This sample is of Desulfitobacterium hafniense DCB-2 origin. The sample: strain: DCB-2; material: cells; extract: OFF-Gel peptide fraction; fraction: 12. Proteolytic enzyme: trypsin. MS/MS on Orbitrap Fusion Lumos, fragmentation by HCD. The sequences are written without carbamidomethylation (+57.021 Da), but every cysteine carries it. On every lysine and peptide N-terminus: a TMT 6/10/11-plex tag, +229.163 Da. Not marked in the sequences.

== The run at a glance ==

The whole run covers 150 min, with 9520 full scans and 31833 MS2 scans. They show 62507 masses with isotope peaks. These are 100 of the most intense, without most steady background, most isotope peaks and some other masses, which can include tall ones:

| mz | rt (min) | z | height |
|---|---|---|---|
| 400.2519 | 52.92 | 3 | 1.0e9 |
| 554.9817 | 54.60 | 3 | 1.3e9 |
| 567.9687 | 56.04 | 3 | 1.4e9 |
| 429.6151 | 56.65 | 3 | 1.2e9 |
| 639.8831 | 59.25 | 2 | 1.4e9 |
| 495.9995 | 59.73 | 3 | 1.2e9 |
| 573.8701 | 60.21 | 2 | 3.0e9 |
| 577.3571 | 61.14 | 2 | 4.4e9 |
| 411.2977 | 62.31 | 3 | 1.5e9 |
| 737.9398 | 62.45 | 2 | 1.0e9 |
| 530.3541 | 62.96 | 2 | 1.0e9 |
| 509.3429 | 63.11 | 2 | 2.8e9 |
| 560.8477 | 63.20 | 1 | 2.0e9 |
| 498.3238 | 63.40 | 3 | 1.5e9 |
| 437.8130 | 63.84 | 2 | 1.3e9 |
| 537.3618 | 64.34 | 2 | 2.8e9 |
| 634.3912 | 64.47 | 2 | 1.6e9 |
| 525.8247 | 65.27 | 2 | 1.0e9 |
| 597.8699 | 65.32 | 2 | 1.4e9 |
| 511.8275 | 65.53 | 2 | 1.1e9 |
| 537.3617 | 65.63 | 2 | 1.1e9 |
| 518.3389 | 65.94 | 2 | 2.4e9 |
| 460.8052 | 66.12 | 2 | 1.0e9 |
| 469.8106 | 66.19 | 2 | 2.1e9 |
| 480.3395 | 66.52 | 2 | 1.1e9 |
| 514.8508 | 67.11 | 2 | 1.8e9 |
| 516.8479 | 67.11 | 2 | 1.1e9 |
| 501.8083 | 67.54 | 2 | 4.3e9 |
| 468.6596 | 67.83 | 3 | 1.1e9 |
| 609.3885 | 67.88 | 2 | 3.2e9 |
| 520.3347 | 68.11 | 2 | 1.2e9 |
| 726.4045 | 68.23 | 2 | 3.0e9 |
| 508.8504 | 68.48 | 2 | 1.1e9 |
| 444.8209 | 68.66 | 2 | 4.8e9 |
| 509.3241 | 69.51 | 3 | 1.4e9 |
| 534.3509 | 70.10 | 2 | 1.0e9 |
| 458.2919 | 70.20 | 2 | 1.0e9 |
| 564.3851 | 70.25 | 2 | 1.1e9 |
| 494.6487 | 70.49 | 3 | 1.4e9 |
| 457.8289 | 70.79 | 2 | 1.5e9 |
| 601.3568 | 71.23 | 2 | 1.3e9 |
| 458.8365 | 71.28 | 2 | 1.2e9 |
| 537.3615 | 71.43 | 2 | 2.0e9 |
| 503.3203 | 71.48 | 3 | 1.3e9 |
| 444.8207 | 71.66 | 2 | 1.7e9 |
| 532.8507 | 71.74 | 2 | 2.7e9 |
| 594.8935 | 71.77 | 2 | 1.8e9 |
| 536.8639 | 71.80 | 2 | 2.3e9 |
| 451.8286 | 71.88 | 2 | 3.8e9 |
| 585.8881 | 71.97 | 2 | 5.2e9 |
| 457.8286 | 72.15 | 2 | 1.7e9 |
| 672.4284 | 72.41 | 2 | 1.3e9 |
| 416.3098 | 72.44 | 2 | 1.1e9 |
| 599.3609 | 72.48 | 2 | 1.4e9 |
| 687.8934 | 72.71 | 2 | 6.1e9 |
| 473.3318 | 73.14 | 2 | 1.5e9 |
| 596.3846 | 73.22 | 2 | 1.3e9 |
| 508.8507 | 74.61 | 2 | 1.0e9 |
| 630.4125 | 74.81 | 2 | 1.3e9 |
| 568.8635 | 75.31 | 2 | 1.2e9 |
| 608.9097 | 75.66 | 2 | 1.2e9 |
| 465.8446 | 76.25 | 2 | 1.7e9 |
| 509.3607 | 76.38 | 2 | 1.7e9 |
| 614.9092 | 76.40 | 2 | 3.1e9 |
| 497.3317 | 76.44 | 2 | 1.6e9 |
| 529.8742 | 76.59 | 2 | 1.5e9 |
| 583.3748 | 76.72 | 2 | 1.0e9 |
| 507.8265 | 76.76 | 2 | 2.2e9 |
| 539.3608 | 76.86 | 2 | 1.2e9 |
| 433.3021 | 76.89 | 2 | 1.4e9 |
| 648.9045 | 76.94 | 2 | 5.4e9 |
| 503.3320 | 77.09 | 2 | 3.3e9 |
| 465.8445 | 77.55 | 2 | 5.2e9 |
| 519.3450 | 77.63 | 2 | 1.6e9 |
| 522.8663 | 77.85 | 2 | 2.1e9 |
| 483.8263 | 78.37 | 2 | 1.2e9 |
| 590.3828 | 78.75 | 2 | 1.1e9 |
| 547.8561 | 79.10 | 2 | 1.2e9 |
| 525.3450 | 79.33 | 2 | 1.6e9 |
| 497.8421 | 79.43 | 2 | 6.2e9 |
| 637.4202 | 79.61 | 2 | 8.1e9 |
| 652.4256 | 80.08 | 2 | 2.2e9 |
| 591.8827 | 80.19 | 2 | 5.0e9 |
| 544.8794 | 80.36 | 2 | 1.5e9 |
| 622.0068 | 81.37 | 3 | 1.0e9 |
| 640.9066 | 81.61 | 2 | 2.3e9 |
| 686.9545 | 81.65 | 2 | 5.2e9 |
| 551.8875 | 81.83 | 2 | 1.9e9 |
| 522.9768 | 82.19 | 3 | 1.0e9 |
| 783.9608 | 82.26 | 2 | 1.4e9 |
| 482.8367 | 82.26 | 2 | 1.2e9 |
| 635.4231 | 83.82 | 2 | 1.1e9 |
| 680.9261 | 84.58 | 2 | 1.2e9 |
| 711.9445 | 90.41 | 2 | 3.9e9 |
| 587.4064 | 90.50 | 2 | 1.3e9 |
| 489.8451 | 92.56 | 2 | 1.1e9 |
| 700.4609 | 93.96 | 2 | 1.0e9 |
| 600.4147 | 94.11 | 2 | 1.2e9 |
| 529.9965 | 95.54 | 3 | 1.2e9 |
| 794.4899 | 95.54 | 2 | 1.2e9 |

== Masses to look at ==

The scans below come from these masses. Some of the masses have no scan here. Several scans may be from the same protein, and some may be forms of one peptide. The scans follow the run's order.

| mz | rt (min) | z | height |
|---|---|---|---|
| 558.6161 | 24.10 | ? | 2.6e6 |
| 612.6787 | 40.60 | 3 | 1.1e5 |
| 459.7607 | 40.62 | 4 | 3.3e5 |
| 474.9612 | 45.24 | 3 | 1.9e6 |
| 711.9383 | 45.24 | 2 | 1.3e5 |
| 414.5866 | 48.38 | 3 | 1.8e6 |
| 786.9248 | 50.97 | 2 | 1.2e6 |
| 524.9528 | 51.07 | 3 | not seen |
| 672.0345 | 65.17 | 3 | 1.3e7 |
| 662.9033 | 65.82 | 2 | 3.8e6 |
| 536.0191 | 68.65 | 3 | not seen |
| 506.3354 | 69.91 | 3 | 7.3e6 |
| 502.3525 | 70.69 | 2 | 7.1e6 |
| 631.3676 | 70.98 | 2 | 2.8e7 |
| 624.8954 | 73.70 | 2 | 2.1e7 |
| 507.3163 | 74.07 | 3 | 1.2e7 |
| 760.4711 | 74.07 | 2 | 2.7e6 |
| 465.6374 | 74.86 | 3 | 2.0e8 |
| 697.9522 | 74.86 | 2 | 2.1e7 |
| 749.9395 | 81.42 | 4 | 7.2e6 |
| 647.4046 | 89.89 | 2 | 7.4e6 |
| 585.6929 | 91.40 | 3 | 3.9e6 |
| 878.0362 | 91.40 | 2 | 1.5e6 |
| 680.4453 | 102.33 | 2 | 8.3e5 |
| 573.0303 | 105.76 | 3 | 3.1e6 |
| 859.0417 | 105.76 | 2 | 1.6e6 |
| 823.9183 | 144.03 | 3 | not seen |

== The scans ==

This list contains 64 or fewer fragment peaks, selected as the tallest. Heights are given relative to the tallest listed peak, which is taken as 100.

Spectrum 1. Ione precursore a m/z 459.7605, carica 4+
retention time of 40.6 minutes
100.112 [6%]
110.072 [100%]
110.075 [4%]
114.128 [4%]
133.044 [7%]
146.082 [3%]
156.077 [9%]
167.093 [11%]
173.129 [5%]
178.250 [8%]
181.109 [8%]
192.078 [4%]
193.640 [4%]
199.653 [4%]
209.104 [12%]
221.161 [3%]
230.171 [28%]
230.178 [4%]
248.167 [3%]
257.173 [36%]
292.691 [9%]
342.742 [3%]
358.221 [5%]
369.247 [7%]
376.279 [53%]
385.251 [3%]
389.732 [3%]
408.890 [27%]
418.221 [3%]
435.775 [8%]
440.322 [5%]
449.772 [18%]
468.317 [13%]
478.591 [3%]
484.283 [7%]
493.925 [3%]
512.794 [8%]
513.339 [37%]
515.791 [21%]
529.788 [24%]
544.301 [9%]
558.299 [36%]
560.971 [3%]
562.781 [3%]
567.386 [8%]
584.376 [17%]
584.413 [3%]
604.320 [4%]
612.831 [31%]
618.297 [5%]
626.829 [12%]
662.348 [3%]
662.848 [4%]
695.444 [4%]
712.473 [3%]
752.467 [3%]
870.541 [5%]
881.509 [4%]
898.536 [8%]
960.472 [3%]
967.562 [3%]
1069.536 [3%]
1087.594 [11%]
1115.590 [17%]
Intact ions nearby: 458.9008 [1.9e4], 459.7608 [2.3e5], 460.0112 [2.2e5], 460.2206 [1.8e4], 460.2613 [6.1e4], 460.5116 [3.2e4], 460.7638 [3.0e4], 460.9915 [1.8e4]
Leading candidate: RVVQGECGHAHK [99%]
Source protein: 4Fe-4S ferredoxin (Dhaf_0249, B8G0P8)
Marked peaks:
376.279: y1 +K
513.339: y2 +H
257.173: y2 2+
584.376: y3 +A
292.691: y3 2+
389.732: y5 2+ +GH
562.781: y8 2+ +GEC
193.640: b1 2+ +R
584.413: b3 +VV
712.473: b4 +Q
385.251: b5 2+ +G
898.536: b6 +E
449.772: b6 2+
529.788: b7 2+ +C
1115.590: b8 +G
558.299: b8 2+
626.829: b9 2+ +H
418.221: b9 3+
662.348: b10 2+ +A
618.297: y9-NH3 2+
468.317: b2-NH3
567.386: b3-NH3
695.444: b4-NH3
752.467: b5-NH3
881.509: b6-NH3
870.541: a6
1087.594: a8
181.109: internal HA-CO
209.104: internal HA
110.072: immonium H
133.044: immonium C(cam)
230.171: cleaved tag
662.848: b10 2+ 13C

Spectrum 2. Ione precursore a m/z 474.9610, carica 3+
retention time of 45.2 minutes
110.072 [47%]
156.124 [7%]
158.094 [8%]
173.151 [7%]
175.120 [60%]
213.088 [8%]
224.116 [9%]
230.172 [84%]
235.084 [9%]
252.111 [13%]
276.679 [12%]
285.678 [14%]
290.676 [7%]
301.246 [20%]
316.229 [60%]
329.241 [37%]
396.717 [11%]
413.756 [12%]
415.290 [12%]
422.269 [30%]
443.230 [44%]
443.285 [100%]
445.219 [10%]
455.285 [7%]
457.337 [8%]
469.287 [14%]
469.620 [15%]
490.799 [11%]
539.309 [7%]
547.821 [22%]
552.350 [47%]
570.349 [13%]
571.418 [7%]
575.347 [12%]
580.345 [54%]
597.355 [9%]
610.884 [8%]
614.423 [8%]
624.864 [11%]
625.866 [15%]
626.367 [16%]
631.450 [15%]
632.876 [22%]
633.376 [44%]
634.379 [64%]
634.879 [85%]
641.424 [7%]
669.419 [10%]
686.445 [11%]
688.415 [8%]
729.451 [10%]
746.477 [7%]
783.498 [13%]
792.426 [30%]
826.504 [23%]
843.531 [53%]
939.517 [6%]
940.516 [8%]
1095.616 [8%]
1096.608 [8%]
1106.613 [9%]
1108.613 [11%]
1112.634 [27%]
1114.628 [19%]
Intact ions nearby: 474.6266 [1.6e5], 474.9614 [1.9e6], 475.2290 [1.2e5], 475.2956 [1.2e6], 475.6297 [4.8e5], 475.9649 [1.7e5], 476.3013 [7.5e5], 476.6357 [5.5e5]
Leading candidate: VNHPDKVR [99%]
Source protein: NADH-quinone oxidoreductase subunit B (nuoB, B8FRK6)
Marked peaks:
175.120: y1 +R
631.450: y3 +KV
316.229: y3 2+
746.477: y4 +D
843.531: y5 +P
422.269: y5 2+
490.799: y6 2+ +H
547.821: y7 2+ +N
329.241: b1 +V
443.285: b2 +N
580.345: b3 +H
290.676: b3 2+
792.426: b5 +PD
396.717: b5 2+
575.347: b6 2+ +K
158.094: y1-NH3
614.423: y3-NH3
729.451: y4-NH3
826.504: y5-NH3
413.756: y5-NH3 2+
539.309: y7-NH3 2+
301.246: a1
415.290: a2
552.350: a3
469.287: precursor-NH3 3+
213.088: internal PD
224.116: internal NH-CO
252.111: internal NH
457.337: internal KV
570.349: internal PDK
669.419: internal PDKV
110.072: immonium H
230.172: cleaved tag
469.620: precursor-NH3 3+ 13C

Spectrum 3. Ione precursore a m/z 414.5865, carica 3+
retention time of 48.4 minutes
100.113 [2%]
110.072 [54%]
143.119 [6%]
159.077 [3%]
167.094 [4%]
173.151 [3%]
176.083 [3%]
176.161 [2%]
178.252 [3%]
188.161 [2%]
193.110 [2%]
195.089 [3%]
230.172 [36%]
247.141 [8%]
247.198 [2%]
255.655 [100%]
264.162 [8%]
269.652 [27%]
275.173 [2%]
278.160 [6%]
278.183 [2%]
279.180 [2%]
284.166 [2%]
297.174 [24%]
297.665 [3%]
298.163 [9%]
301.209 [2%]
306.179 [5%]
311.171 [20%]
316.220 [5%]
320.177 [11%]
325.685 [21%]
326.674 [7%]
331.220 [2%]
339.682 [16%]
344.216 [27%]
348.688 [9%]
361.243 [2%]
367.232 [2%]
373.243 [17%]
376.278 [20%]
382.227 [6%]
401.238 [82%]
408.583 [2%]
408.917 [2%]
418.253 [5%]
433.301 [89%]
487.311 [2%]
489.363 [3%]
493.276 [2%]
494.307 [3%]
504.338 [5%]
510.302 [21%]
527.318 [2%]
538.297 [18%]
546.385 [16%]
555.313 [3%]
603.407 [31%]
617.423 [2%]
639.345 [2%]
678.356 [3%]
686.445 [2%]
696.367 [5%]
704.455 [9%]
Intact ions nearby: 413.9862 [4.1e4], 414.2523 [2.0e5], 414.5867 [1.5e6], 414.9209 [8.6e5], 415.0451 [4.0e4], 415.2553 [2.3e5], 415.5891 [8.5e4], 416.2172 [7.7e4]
Leading candidate: NGHTGIGK [99%]
Source protein: Endoribonuclease YoeB (Dhaf_2605, B8FVC3)
Marked peaks:
376.278: y1 +K
433.301: y2 +G
546.385: y3 +I
603.407: y4 +G
704.455: y5 +T
344.216: b1 +N
401.238: b2 +G
538.297: b3 +H
269.652: b3 2+
639.345: b4 +T
320.177: b4 2+
696.367: b5 +G
348.688: b5 2+
686.445: y5-H2O
311.171: b4-H2O 2+
678.356: b5-H2O
339.682: b5-H2O 2+
316.220: a1
373.243: a2
510.302: a3
408.583: precursor-H2O 3+
159.077: internal TG
167.094: internal GH-CO
195.089: internal GH
110.072: immonium H
230.172: cleaved tag
408.917: precursor-H2O 3+ 13C

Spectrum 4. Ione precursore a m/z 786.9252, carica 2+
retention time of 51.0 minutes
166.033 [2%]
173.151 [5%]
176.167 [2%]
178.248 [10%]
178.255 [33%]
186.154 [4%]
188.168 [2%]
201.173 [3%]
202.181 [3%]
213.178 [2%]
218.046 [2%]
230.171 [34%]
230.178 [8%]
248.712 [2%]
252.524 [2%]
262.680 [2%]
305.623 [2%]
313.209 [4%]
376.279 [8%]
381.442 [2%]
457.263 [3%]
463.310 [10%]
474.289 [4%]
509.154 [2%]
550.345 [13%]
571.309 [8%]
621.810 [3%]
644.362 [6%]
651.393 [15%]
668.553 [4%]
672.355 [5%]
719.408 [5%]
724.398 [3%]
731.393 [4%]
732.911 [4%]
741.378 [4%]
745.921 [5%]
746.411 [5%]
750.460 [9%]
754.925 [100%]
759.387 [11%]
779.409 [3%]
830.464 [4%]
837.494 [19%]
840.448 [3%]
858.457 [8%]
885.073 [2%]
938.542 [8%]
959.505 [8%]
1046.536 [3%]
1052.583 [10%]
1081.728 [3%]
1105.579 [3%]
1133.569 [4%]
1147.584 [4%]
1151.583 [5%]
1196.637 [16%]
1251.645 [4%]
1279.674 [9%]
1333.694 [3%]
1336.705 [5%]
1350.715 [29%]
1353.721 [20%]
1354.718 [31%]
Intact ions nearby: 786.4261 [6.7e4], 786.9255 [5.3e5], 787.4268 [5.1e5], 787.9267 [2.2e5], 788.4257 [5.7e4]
Leading candidate: M[+15.9949]GSNTSVTSSK [99%]
Source protein: Fumarate reductase/succinate dehydrogenase flavoprotein domain protein (Dhaf_2538, B8FUF1)
Marked peaks:
376.279: y1 +K
463.310: y2 +S
550.345: y3 +S
651.393: y4 +T
750.460: y5 +V
837.494: y6 +S
938.542: y7 +T
1052.583: y8 +N
1196.637: y10 +GS
457.263: b3-CH4SO
571.309: b4-CH4SO
672.355: b5-CH4SO
759.387: b6-CH4SO
858.457: b7-CH4SO
959.505: b8-CH4SO
1046.536: b9-CH4SO
1133.569: b10-CH4SO
754.925: precursor-CH4SO 2+
230.171: cleaved tag

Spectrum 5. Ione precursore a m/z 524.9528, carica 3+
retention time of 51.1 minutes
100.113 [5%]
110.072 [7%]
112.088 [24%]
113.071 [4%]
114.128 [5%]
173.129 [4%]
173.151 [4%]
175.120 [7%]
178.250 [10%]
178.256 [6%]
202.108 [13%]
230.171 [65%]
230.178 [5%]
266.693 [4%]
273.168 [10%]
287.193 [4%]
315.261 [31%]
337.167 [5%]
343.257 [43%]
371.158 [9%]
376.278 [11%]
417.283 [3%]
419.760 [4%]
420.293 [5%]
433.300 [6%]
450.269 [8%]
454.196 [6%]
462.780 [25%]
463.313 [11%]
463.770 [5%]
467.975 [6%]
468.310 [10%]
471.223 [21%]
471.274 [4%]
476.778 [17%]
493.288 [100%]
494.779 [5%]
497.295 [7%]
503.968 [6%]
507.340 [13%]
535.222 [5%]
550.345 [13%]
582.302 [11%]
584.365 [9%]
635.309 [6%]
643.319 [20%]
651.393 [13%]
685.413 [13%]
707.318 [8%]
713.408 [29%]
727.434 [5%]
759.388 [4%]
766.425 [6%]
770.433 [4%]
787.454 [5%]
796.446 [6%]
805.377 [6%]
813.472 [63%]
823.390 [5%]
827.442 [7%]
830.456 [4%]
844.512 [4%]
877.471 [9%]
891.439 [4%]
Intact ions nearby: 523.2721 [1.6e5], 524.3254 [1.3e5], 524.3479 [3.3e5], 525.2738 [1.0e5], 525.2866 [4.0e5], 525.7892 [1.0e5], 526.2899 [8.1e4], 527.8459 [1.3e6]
Same neutral mass as scan 4, at another charge and at about the same time. Shared peaks include scan 4's y1, y2, y3 and y4.
Leading candidate: M[+15.9949]GSNTSVTSSK [90%]
Source protein: Fumarate reductase/succinate dehydrogenase flavoprotein domain protein (Dhaf_2538, B8FUF1)
Marked peaks:
376.278: y1 +K
463.313: y2 +S
550.345: y3 +S
651.393: y4 +T
635.309: b4
823.390: b6 +TS
759.388: b6-CH4SO
805.377: b6-H2O
230.171: cleaved tag

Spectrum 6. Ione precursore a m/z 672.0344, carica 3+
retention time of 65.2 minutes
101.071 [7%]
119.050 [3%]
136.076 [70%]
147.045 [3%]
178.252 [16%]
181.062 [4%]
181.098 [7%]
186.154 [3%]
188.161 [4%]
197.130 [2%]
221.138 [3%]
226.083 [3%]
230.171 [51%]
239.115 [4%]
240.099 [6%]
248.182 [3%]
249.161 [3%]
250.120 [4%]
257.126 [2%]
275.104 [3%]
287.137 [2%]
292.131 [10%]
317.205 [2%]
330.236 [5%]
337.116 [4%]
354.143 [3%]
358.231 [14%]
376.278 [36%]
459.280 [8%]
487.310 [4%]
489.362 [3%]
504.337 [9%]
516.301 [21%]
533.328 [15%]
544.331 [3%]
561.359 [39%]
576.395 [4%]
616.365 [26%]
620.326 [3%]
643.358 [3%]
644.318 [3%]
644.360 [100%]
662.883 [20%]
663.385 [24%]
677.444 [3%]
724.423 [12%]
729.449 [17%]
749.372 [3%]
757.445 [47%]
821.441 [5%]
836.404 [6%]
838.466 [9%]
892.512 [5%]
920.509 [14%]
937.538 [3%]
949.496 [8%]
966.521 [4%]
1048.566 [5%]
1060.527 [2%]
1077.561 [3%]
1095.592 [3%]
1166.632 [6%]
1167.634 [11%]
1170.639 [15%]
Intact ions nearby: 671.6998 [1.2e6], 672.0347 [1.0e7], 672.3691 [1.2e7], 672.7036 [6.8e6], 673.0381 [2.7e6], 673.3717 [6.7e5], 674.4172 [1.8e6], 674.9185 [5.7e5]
Leading candidate: QTGQIYQQNYGQK [99%]
Source protein: Radical SAM domain protein (Dhaf_2925, B8FYM5)
Marked peaks:
376.278: y1 +K
504.337: y2 +Q
561.359: y3 +G
724.423: y4 +Y
838.466: y5 +N
966.521: y6 +Q
358.231: b1 +Q
459.280: b2 +T
516.301: b3 +G
644.360: b4 +Q
757.445: b5 +I
920.509: b6 +Y
1048.566: b7 +Q
487.310: y2-NH3
544.331: y3-NH3
821.441: y5-NH3
949.496: y6-NH3
1077.561: y7-NH3
330.236: a1
616.365: a4
729.449: a5
892.512: a6
257.126: internal QQ
287.137: internal TGQ
292.131: internal YQ
101.071: immonium Q
136.076: immonium Y
230.171: cleaved tag

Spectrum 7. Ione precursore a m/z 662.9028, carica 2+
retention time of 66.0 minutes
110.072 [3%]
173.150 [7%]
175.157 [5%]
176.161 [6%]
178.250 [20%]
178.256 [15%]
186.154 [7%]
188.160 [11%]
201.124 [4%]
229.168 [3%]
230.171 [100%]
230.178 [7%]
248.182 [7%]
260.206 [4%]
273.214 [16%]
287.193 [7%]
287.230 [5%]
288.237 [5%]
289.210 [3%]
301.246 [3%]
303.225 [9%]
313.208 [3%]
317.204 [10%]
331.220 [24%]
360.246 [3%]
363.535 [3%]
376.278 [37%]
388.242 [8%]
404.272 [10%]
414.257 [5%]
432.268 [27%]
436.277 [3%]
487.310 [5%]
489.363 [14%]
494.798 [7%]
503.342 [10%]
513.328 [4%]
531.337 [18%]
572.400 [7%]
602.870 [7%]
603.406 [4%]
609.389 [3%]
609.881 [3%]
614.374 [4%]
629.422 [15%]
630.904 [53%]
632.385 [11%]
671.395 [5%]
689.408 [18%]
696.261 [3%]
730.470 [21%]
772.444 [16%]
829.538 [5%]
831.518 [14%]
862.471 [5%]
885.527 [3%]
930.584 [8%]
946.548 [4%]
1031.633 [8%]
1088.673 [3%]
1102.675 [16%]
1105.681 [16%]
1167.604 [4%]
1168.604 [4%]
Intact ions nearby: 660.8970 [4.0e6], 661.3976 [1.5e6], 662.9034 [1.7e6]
Leading candidate: TTVTGM[+15.9949]IK [95%]
Source protein: PAS modulated sigma54 specific transcriptional regulator, Fis family (Dhaf_0604, B8FV24)
Marked peaks:
376.278: y1 +K
489.363: y2 +I
331.220: b1 +T
432.268: b2 +T
531.337: b3 +V
632.385: b4 +T
689.408: b5 +G
572.400: y3-CH4SO
629.422: y4-CH4SO
730.470: y5-CH4SO
829.538: y6-CH4SO
930.584: y7-CH4SO
414.257: b2-H2O
513.328: b3-H2O
614.374: b4-H2O
671.395: b5-H2O
772.444: b6-CH4SO
885.527: b7-CH4SO
303.225: a1
404.272: a2
503.342: a3
630.904: precursor-CH4SO 2+
230.171: cleaved tag

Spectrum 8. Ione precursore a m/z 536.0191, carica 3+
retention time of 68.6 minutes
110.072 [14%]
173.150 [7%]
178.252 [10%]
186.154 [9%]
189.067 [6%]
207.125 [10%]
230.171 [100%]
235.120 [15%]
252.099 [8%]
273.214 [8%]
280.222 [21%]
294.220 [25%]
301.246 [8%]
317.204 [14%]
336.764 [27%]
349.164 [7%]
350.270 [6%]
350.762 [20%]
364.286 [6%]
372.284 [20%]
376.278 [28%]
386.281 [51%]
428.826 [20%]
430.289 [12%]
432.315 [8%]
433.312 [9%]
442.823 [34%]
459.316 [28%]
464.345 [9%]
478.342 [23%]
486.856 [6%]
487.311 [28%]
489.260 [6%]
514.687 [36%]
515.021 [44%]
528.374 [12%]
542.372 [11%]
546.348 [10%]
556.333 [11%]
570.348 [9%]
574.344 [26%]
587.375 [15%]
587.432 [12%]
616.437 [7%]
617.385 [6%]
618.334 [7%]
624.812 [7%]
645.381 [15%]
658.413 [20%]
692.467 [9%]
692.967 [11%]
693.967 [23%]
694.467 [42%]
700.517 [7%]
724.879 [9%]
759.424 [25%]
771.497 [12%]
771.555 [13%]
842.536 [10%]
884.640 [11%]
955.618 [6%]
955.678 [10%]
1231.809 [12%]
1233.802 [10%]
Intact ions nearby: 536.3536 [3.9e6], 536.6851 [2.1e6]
Leading candidate: KIALAQM[+15.9949]K [99%]
Source protein: 4Fe-4S ferredoxin (Dhaf_0249, B8G0P8)
Marked peaks:
376.278: y1 +K
587.432: b1 +K
294.220: b1 2+
700.517: b2 +I
350.762: b2 2+
771.555: b3 +A
386.281: b3 2+
884.640: b4 +L
442.823: b4 2+
955.678: b5 +A
478.342: b5 2+
542.372: b6 2+ +Q
459.316: y2-CH4SO
587.375: y3-CH4SO
658.413: y4-CH4SO
771.497: y5-CH4SO
842.536: y6-CH4SO
955.618: y7-CH4SO
514.687: precursor-CH4SO 3+
230.171: cleaved tag
515.021: precursor-CH4SO 3+ 13C

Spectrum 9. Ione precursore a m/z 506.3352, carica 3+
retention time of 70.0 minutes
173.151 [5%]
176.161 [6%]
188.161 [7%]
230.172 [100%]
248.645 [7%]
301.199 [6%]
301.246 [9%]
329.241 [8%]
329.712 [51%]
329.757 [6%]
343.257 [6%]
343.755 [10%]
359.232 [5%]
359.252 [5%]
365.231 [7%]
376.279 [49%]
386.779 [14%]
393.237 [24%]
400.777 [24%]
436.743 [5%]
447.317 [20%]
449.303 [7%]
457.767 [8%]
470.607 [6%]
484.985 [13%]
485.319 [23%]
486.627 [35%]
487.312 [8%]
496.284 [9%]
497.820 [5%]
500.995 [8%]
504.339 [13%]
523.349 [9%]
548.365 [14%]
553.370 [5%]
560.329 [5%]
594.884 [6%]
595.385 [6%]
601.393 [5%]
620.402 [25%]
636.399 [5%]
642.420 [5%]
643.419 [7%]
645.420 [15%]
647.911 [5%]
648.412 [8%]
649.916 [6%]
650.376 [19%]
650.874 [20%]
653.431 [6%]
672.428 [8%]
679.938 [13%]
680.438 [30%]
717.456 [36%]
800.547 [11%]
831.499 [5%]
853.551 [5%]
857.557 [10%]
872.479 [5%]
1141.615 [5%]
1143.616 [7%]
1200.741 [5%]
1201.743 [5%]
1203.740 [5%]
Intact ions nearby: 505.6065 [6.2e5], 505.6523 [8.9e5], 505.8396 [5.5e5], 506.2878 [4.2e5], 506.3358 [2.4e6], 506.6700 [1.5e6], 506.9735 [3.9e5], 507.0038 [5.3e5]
Leading candidate: VKNPPFK [99%]
Source protein: Radical SAM domain protein (Dhaf_2925, B8FYM5)
Marked peaks:
376.279: y1 +K
523.349: y2 +F
620.402: y3 +P
717.456: y4 +P
359.232: y4 2+
831.499: y5 +N
594.884: y6 2+ +K
329.241: b1 +V
343.755: b2 2+ +K
800.547: b3 +N
400.777: b3 2+
449.303: b4 2+ +P
359.252: y1-NH3
301.246: a1
230.172: cleaved tag
595.385: y6 2+ 13C

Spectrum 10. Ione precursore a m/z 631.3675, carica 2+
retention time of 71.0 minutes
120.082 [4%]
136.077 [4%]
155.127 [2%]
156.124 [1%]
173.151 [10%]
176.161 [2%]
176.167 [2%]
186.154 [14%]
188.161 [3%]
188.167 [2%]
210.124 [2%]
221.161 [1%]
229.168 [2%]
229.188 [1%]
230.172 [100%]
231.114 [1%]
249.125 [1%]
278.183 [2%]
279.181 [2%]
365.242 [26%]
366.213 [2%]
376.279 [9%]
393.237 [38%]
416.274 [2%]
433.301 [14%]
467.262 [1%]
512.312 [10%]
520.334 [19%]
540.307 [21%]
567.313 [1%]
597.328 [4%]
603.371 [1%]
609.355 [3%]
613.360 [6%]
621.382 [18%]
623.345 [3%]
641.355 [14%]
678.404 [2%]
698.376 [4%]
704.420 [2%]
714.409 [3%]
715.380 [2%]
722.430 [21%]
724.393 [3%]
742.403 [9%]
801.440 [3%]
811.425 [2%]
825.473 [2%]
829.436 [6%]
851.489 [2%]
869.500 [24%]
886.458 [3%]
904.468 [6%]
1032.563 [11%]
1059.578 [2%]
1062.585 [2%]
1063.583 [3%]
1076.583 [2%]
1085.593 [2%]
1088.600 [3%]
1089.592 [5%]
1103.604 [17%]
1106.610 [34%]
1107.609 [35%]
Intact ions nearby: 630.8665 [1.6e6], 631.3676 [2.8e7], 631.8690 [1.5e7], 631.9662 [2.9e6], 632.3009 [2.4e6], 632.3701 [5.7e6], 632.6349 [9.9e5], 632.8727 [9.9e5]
Leading candidate: YFTTSGK [99%]
Source protein: 4Fe-4S ferredoxin (Dhaf_0249, B8G0P8)
Marked peaks:
376.279: y1 +K
433.301: y2 +G
520.334: y3 +S
621.382: y4 +T
722.430: y5 +T
869.500: y6 +F
393.237: b1 +Y
540.307: b2 +F
641.355: b3 +T
742.403: b4 +T
829.436: b5 +S
886.458: b6 +G
416.274: y2-NH3
603.371: y4-H2O
704.420: y5-H2O
851.489: y6-H2O
623.345: b3-H2O
724.393: b4-H2O
811.425: b5-H2O
365.242: a1
512.312: a2
613.360: a3
714.409: a4
801.440: a5
231.114: internal FT-H2O
249.125: internal FT
120.082: immonium F
136.077: immonium Y
230.172: cleaved tag

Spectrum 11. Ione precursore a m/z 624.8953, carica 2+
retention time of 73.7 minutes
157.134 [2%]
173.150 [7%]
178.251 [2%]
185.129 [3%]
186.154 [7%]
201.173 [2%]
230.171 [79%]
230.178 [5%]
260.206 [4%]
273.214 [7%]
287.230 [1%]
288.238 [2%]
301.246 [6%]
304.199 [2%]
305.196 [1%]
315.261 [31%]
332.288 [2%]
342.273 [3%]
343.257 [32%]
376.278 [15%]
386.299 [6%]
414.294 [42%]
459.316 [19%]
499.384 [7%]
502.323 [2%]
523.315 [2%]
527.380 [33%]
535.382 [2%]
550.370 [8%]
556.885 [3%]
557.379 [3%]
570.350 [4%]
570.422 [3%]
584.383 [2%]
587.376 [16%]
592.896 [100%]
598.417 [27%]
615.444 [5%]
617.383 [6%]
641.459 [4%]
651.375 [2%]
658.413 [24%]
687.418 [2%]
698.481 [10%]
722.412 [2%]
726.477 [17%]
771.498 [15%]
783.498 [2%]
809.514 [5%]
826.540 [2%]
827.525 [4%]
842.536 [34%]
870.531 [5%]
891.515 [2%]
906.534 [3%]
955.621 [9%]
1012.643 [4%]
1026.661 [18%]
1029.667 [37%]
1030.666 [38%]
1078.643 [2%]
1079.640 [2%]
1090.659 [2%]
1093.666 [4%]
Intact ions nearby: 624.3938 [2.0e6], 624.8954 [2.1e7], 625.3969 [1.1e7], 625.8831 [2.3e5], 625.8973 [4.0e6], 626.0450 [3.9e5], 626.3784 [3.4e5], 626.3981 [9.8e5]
Relative to scan 8, this peptide measures about 357.26 Da lighter. Shared peaks include scan 8's y1. Shifted by that mass: that scan's b2 to 343.257 (b1 here), b3 to 414.294 (b2 here), b4 to 527.380 (b3 here), b5 to 598.417 (b4 here).
Leading candidate: IALAQM[+15.9949]K [99%]
Source protein: 4Fe-4S ferredoxin (Dhaf_0249, B8G0P8)
Marked peaks:
376.278: y1 +K
523.315: y2 +M[+15.9949]
651.375: y3 +Q
722.412: y4 +A
906.534: y6 +AL
343.257: b1 +I
414.294: b2 +A
527.380: b3 +L
598.417: b4 +A
726.477: b5 +Q
459.316: y2-CH4SO
587.376: y3-CH4SO
658.413: y4-CH4SO
771.498: y5-CH4SO
842.536: y6-CH4SO
809.514: b6-CH4SO
315.261: a1
386.299: a2
499.384: a3
570.422: a4
698.481: a5
592.896: precursor-CH4SO 2+
230.171: cleaved tag

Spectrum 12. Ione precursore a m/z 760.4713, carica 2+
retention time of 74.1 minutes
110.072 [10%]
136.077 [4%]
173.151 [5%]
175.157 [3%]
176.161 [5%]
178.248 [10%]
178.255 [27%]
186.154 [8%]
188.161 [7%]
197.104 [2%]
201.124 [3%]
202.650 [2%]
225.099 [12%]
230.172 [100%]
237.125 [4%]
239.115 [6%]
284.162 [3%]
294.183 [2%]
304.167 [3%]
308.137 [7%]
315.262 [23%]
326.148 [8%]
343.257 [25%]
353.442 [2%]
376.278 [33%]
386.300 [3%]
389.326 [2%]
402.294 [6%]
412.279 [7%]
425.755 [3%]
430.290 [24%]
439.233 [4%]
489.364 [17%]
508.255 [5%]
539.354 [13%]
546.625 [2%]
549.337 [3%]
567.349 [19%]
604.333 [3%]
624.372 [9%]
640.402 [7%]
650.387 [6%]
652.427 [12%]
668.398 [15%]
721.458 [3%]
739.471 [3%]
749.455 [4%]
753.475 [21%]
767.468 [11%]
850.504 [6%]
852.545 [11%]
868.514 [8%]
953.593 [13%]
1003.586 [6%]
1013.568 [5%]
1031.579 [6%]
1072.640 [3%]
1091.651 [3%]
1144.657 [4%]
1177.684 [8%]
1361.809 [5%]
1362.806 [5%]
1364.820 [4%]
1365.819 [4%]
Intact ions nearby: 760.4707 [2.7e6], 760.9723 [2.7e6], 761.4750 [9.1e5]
Leading candidate: LSHTVTYLK [99%]
Source protein: Uncharacterized protein (Dhaf_0658, B8FVT7)
Marked peaks:
376.278: y1 +K
489.364: y2 +L
652.427: y3 +Y
753.475: y4 +T
852.545: y5 +V
953.593: y6 +T
1177.684: y8 +SH
343.257: b1 +L
430.290: b2 +S
567.349: b3 +H
668.398: b4 +T
767.468: b5 +V
868.514: b6 +T
1031.579: b7 +Y
1144.657: b8 +L
1072.640: y7-H2O
412.279: b2-H2O
549.337: b3-H2O
650.387: b4-H2O
749.455: b5-H2O
850.504: b6-H2O
425.755: b6-H2O 2+
1013.568: b7-H2O
315.262: a1
402.294: a2
539.354: a3
640.402: a4
739.471: a5
1003.586: a7
197.104: internal SH-CO
201.124: internal TV
225.099: internal SH
239.115: internal HT
308.137: internal SHT-H2O
326.148: internal SHT
439.233: internal HTVT
110.072: immonium H
136.077: immonium Y
230.172: cleaved tag

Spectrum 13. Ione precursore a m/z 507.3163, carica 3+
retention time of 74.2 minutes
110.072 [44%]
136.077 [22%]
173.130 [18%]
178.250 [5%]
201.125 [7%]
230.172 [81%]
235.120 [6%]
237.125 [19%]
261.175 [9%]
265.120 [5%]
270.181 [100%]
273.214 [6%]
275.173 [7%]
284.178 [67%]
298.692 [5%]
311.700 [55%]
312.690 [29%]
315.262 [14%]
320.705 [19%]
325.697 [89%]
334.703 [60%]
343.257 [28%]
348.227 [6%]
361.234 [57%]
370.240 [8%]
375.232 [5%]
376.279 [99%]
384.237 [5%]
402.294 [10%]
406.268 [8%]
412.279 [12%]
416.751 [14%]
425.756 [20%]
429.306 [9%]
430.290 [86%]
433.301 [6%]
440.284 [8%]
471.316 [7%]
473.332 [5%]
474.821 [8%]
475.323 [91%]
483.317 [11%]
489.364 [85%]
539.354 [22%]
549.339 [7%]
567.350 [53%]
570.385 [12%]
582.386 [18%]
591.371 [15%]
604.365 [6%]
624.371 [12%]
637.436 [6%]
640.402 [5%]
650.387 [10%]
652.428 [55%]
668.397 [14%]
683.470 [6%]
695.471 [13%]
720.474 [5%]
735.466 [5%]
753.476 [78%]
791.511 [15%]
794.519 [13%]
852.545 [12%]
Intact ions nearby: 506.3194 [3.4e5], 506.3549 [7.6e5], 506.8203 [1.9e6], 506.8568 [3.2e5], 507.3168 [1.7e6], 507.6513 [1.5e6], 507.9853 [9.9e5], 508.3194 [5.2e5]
The same neutral mass as scan 12, in a different charge state and at about the same time. The peaks in common include scan 12's b2, b3, b4, y1, y2, y3, y4 and y5.
Leading candidate: LSHTVTYLK [99%]
Source protein: Uncharacterized protein (Dhaf_0658, B8FVT7)
Marked peaks:
376.279: y1 +K
489.364: y2 +L
652.428: y3 +Y
753.476: y4 +T
852.545: y5 +V
343.257: b1 +L
430.290: b2 +S
567.350: b3 +H
284.178: b3 2+
668.397: b4 +T
334.703: b4 2+
384.237: b5 2+ +V
735.466: y4-H2O
412.279: b2-H2O
549.339: b3-H2O
275.173: b3-H2O 2+
650.387: b4-H2O
325.697: b4-H2O 2+
375.232: b5-H2O 2+
425.756: b6-H2O 2+
315.262: a1
402.294: a2
539.354: a3
640.402: a4
173.130: internal TV-CO
201.125: internal TV
237.125: internal TY-CO
265.120: internal TY
110.072: immonium H
136.077: immonium Y
230.172: cleaved tag

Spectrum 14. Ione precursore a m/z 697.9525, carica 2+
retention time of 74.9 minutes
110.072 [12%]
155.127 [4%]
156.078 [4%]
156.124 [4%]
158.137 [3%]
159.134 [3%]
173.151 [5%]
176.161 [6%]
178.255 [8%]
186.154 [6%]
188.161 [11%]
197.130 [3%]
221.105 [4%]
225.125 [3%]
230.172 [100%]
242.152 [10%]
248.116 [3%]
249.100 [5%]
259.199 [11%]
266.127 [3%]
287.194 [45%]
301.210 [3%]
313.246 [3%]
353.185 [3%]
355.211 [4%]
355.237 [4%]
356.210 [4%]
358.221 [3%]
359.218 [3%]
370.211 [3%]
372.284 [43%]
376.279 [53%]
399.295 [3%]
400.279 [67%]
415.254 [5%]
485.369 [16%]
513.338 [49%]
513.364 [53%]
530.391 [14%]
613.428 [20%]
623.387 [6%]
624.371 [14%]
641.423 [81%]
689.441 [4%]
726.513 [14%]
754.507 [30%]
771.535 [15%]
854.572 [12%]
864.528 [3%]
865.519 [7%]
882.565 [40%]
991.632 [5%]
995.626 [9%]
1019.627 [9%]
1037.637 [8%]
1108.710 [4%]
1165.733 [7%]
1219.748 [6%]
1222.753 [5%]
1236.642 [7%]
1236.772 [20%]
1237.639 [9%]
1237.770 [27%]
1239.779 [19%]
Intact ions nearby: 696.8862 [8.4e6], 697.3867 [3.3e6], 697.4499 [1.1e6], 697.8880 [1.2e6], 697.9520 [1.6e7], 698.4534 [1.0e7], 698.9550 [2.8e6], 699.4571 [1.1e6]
Leading candidate: GLLQLQHK [99%]
Source protein: NADH-quinone oxidoreductase subunit B (nuoB, B8FRK6)
Marked peaks:
376.279: y1 +K
513.338: y2 +H
995.626: y6
1108.710: y7 +L
287.194: b1 +G
400.279: b2 +L
513.364: b3 +L
641.423: b4 +Q
754.507: b5 +L
882.565: b6 +Q
1019.627: b7 +H
623.387: y3-H2O
624.371: y3-NH3
865.519: y5-NH3
259.199: a1
372.284: a2
485.369: a3
613.428: a4
726.513: a5
854.572: a6
991.632: a7
689.441: precursor-NH3 2+
242.152: internal LQ
266.127: internal QH
355.237: internal LLQ
370.211: internal QLQ
110.072: immonium H
230.172: cleaved tag

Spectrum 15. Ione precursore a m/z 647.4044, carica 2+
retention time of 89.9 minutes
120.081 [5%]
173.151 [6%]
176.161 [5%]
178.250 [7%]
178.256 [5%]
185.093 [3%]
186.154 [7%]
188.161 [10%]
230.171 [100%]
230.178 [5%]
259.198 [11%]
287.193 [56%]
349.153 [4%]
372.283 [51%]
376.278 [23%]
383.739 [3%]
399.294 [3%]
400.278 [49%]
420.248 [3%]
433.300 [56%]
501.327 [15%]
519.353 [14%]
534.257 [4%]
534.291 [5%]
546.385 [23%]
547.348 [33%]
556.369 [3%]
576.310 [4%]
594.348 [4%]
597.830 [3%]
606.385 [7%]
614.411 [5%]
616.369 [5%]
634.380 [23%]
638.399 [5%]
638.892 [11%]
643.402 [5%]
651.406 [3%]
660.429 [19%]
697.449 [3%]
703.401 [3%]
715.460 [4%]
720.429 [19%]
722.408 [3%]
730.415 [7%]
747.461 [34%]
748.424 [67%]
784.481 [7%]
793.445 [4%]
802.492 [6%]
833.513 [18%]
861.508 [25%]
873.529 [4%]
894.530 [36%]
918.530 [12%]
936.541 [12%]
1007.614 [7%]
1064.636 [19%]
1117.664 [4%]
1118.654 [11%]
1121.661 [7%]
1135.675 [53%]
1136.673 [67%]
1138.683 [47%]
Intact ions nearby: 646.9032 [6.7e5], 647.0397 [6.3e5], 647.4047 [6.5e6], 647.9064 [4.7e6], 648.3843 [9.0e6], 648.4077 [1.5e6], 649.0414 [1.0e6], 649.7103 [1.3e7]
Leading candidate: GIFSNIGK [99%]
Source protein: DUF3137 domain-containing protein (Dhaf_0676, B8FVV5)
Marked peaks:
376.278: y1 +K
433.300: y2 +G
546.385: y3 +I
660.429: y4 +N
747.461: y5 +S
894.530: y6 +F
1007.614: y7 +I
287.193: b1 +G
400.278: b2 +I
547.348: b3 +F
634.380: b4 +S
748.424: b5 +N
861.508: b6 +I
918.530: b7 +G
643.402: y4-NH3
616.369: b4-H2O
730.415: b5-H2O
259.198: a1
372.283: a2
519.353: a3
606.385: a4
720.429: a5
833.513: a6
638.399: precursor-H2O 2+
638.892: precursor-NH3 2+
349.153: internal FSN
120.081: immonium F
230.171: cleaved tag

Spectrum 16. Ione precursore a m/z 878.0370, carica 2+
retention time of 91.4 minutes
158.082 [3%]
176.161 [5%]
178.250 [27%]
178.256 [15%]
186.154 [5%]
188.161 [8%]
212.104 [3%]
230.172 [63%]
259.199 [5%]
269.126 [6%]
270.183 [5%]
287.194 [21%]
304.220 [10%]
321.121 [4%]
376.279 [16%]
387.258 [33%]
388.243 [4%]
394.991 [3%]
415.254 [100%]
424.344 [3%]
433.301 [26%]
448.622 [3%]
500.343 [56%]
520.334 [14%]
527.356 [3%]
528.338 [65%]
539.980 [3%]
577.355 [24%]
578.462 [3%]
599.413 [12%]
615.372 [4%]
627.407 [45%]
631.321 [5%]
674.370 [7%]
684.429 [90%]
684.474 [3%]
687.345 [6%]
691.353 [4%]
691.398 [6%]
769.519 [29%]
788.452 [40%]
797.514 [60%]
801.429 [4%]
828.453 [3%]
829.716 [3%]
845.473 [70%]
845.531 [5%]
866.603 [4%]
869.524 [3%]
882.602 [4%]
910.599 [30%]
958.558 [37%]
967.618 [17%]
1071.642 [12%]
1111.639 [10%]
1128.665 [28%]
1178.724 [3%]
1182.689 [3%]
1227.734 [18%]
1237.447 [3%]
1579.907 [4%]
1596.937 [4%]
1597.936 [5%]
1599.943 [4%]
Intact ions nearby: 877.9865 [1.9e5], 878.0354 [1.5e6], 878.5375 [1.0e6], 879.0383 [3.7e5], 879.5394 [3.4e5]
Leading candidate: GQIVGLLGPNGSGK [99%]
Source protein: ABC transporter related (Dhaf_2548, B8FV66)
Marked peaks:
376.279: y1 +K
433.301: y2 +G
520.334: y3 +S
577.355: y4 +G
691.398: y5 +N
788.452: y6 +P
845.473: y7 +G
958.558: y8 +L
1071.642: y9 +L
1128.665: y10 +G
1227.734: y11 +V
287.194: b1 +G
415.254: b2 +Q
528.338: b3 +I
627.407: b4 +V
684.429: b5 +G
797.514: b6 +L
910.599: b7 +L
967.618: b8 +G
1178.724: b10 +PN
674.370: y5-NH3
828.453: y7-NH3
1111.639: y10-NH3
259.199: a1
387.258: a2
500.343: a3
599.413: a4
769.519: a6
882.602: a7
869.524: precursor-NH3 2+
212.104: internal PN
269.126: internal GPN
270.183: internal IVG
230.172: cleaved tag

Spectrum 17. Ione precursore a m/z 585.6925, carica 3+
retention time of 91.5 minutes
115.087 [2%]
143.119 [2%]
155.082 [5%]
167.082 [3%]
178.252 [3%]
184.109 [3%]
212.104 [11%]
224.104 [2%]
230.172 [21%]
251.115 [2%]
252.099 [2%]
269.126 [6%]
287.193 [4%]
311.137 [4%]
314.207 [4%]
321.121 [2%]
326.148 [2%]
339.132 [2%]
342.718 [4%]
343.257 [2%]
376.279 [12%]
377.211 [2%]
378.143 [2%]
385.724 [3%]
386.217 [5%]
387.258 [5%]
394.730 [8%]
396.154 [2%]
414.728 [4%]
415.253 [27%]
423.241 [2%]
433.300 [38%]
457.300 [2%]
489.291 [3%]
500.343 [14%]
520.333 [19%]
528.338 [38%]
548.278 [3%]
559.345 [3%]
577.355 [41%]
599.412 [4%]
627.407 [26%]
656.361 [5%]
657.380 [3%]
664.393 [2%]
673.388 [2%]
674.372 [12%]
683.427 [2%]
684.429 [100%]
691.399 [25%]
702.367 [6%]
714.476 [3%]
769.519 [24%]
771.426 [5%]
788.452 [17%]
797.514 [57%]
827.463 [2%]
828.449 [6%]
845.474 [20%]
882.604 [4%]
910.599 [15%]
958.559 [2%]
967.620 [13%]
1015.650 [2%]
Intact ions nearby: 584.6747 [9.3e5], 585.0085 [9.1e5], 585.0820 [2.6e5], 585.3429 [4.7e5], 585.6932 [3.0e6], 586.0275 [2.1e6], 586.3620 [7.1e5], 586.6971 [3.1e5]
The same neutral mass as scan 16, at another charge and at about the same time. The peaks in common include scan 16's y1, y2, y3, y4, y5, y6, y7 and y8.
Leading candidate: GQIVGLLGPNGSGK [99%]
Source protein: ABC transporter related (Dhaf_2548, B8FV66)
Marked peaks:
376.279: y1 +K
433.300: y2 +G
520.333: y3 +S
577.355: y4 +G
691.399: y5 +N
788.452: y6 +P
394.730: y6 2+
845.474: y7 +G
423.241: y7 2+
958.559: y8 +L
287.193: b1 +G
415.253: b2 +Q
528.338: b3 +I
627.407: b4 +V
684.429: b5 +G
797.514: b6 +L
910.599: b7 +L
967.620: b8 +G
559.345: y4-H2O
673.388: y5-H2O
674.372: y5-NH3
771.426: y6-NH3
385.724: y6-H2O 2+
386.217: y6-NH3 2+
827.463: y7-H2O
828.449: y7-NH3
414.728: y7-NH3 2+
387.258: a2
500.343: a3
599.412: a4
769.519: a6
882.604: a7
155.082: internal GP
184.109: internal PN-CO
212.104: internal PN
269.126: internal GPN
326.148: internal GPNG
230.172: cleaved tag

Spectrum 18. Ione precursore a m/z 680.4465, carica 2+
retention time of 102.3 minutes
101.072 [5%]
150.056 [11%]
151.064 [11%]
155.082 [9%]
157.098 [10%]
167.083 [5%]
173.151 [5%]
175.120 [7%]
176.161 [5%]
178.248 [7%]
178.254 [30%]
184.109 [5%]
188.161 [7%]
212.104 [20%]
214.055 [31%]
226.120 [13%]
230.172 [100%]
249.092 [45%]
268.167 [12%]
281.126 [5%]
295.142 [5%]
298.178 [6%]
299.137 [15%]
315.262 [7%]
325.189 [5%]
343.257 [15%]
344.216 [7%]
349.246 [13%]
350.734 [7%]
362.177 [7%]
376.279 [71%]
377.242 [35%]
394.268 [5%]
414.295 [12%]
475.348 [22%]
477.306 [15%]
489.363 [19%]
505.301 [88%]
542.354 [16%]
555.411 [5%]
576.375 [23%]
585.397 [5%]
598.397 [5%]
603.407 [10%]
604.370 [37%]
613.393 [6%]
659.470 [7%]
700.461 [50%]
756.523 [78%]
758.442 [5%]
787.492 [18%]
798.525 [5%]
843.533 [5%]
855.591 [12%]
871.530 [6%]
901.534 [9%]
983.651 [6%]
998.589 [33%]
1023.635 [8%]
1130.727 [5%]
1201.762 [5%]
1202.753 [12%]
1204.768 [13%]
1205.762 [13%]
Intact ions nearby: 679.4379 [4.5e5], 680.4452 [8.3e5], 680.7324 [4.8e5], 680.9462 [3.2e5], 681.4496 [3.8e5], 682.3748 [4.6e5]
Leading candidate: FQVPGIIK [99%]
Source protein: DUF3137 domain-containing protein (Dhaf_0676, B8FVV5)
Marked peaks:
376.279: y1 +K
489.363: y2 +I
659.470: y4 +GI
756.523: y5 +P
855.591: y6 +V
983.651: y7 +Q
377.242: b1 +F
505.301: b2 +Q
604.370: b3 +V
758.442: b5 +PG
871.530: b6 +I
349.246: a1
477.306: a2
576.375: a3
843.533: a6
268.167: internal PGI
325.189: internal QVP
101.072: immonium Q
230.172: cleaved tag

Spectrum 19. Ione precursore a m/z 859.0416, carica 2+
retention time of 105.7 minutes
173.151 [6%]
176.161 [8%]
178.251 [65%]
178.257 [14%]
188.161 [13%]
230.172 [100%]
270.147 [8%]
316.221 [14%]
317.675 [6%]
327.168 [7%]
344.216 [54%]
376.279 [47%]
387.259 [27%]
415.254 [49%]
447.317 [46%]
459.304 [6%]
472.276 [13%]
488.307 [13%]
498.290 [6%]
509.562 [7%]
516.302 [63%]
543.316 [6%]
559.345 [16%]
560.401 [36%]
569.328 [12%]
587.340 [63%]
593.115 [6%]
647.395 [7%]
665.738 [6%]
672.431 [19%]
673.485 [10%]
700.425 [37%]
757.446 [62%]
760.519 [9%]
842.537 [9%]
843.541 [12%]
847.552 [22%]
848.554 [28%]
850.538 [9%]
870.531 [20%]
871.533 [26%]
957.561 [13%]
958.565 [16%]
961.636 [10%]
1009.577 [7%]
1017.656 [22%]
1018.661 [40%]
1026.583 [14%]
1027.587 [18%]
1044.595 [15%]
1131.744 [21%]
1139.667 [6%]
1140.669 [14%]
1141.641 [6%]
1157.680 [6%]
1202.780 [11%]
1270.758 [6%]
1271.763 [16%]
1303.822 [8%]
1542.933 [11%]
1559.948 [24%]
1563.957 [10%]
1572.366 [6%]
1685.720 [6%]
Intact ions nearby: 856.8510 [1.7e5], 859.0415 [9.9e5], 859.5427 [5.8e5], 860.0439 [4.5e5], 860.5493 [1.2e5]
Leading candidate: NATALGISSILAK [99%]
Source protein: Polysaccharide biosynthesis protein (Dhaf_4497, B8FWK0)
Marked peaks:
376.279: y1 +K
447.317: y2 +A
560.401: y3 +L
673.485: y4 +I
760.519: y5 +S
847.552: y6 +S
1017.656: y8 +GI
344.216: b1 +N
415.254: b2 +A
516.302: b3 +T
587.340: b4 +A
700.425: b5 +L
757.446: b6 +G
870.531: b7 +I
957.561: b8 +S
1044.595: b9 +S
1157.680: b10 +I
1270.758: b11 +L
498.290: b3-H2O
569.328: b4-H2O
1026.583: b9-H2O
1139.667: b10-H2O
316.221: a1
387.259: a2
488.307: a3
559.345: a4
672.431: a5
842.537: a7
230.172: cleaved tag
958.565: b8 13C

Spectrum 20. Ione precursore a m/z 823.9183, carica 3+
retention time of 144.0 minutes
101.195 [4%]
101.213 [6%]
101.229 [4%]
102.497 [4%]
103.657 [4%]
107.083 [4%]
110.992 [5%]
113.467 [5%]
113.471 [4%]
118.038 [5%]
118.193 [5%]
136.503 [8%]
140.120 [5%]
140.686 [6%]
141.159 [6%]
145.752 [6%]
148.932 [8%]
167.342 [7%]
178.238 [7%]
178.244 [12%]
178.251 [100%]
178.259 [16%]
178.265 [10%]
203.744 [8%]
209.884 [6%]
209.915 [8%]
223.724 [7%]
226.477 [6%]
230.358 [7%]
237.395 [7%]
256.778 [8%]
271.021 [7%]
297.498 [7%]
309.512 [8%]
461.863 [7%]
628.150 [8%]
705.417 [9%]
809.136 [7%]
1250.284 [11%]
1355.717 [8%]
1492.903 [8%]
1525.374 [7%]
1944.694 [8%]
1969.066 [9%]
Leading candidate: not identified

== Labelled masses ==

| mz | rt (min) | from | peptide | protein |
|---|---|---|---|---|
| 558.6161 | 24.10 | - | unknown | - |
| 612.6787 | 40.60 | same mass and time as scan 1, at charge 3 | RVVQGECGHAHK | 4Fe-4S ferredoxin (B8G0P8) |
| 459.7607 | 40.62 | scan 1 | RVVQGECGHAHK | 4Fe-4S ferredoxin (B8G0P8) |
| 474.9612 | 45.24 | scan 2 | VNHPDKVR | nuoB |
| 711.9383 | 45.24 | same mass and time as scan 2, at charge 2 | VNHPDKVR | nuoB |
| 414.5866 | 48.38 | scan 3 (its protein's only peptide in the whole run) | NGHTGIGK | Endoribonuclease YoeB (B8FVC3) (rests on one peptide) |
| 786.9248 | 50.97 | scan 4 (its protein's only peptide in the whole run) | M[+15.9949]GSNTSVTSSK | Fumarate reductase/succinate dehydrogenase flavoprotein domain protein (B8FUF1) (rests on one peptide) |
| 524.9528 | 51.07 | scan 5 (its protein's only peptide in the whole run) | M[+15.9949]GSNTSVTSSK | Fumarate reductase/succinate dehydrogenase flavoprotein domain protein (B8FUF1) (rests on one peptide) |
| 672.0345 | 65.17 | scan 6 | QTGQIYQQNYGQK | Radical SAM domain protein (B8FYM5) |
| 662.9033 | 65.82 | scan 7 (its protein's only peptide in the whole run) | TTVTGM[+15.9949]IK | PAS modulated sigma54 specific transcriptional regulator, Fis family (B8FV24) (rests on one peptide) |
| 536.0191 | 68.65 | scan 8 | KIALAQM[+15.9949]K | 4Fe-4S ferredoxin (B8G0P8) |
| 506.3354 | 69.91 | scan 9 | VKNPPFK | Radical SAM domain protein (B8FYM5) |
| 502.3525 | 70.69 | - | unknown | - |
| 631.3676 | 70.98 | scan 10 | YFTTSGK | 4Fe-4S ferredoxin (B8G0P8) |
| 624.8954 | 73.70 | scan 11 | IALAQM[+15.9949]K | 4Fe-4S ferredoxin (B8G0P8) |
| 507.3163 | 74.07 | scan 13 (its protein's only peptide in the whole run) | LSHTVTYLK | Uncharacterized protein (B8FVT7) (rests on one peptide) |
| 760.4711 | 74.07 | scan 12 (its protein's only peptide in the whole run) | LSHTVTYLK | Uncharacterized protein (B8FVT7) (rests on one peptide) |
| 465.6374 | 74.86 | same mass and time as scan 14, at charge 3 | GLLQLQHK | nuoB |
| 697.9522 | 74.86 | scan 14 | GLLQLQHK | nuoB |
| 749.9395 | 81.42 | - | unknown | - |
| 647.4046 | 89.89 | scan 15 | GIFSNIGK | DUF3137 domain-containing protein (B8FVV5) |
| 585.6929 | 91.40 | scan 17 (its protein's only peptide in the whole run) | GQIVGLLGPNGSGK | ABC transporter related (B8FV66) (rests on one peptide) |
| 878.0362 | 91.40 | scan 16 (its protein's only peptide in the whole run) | GQIVGLLGPNGSGK | ABC transporter related (B8FV66) (rests on one peptide) |
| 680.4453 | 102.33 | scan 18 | FQVPGIIK | DUF3137 domain-containing protein (B8FVV5) |
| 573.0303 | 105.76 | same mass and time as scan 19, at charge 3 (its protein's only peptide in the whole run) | NATALGISSILAK | Polysaccharide biosynthesis protein (B8FWK0) (rests on one peptide) |
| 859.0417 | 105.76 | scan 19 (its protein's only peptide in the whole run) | NATALGISSILAK | Polysaccharide biosynthesis protein (B8FWK0) (rests on one peptide) |
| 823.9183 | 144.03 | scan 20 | unknown | - |

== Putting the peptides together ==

- Scans 1, 8, 10 and 11: 4 peptides of 4Fe-4S ferredoxin (Dhaf_0249, B8G0P8). These scans cover residues 145-151, 323-330 and 339-350 of its 537 residues.
- Scans 2 and 14: 2 peptides of NADH-quinone oxidoreductase subunit B (nuoB, B8FRK6). These scans cover residues 152-167 of its 173 residues.
- Scans 6 and 9: 2 peptides of Radical SAM domain protein (Dhaf_2925, B8FYM5). These scans cover residues 277-283 and 328-340 of its 440 residues.
- Scans 15 and 18: 2 peptides of DUF3137 domain-containing protein (Dhaf_0676, B8FVV5). These scans cover residues 84-91 and 162-169 of its 205 residues.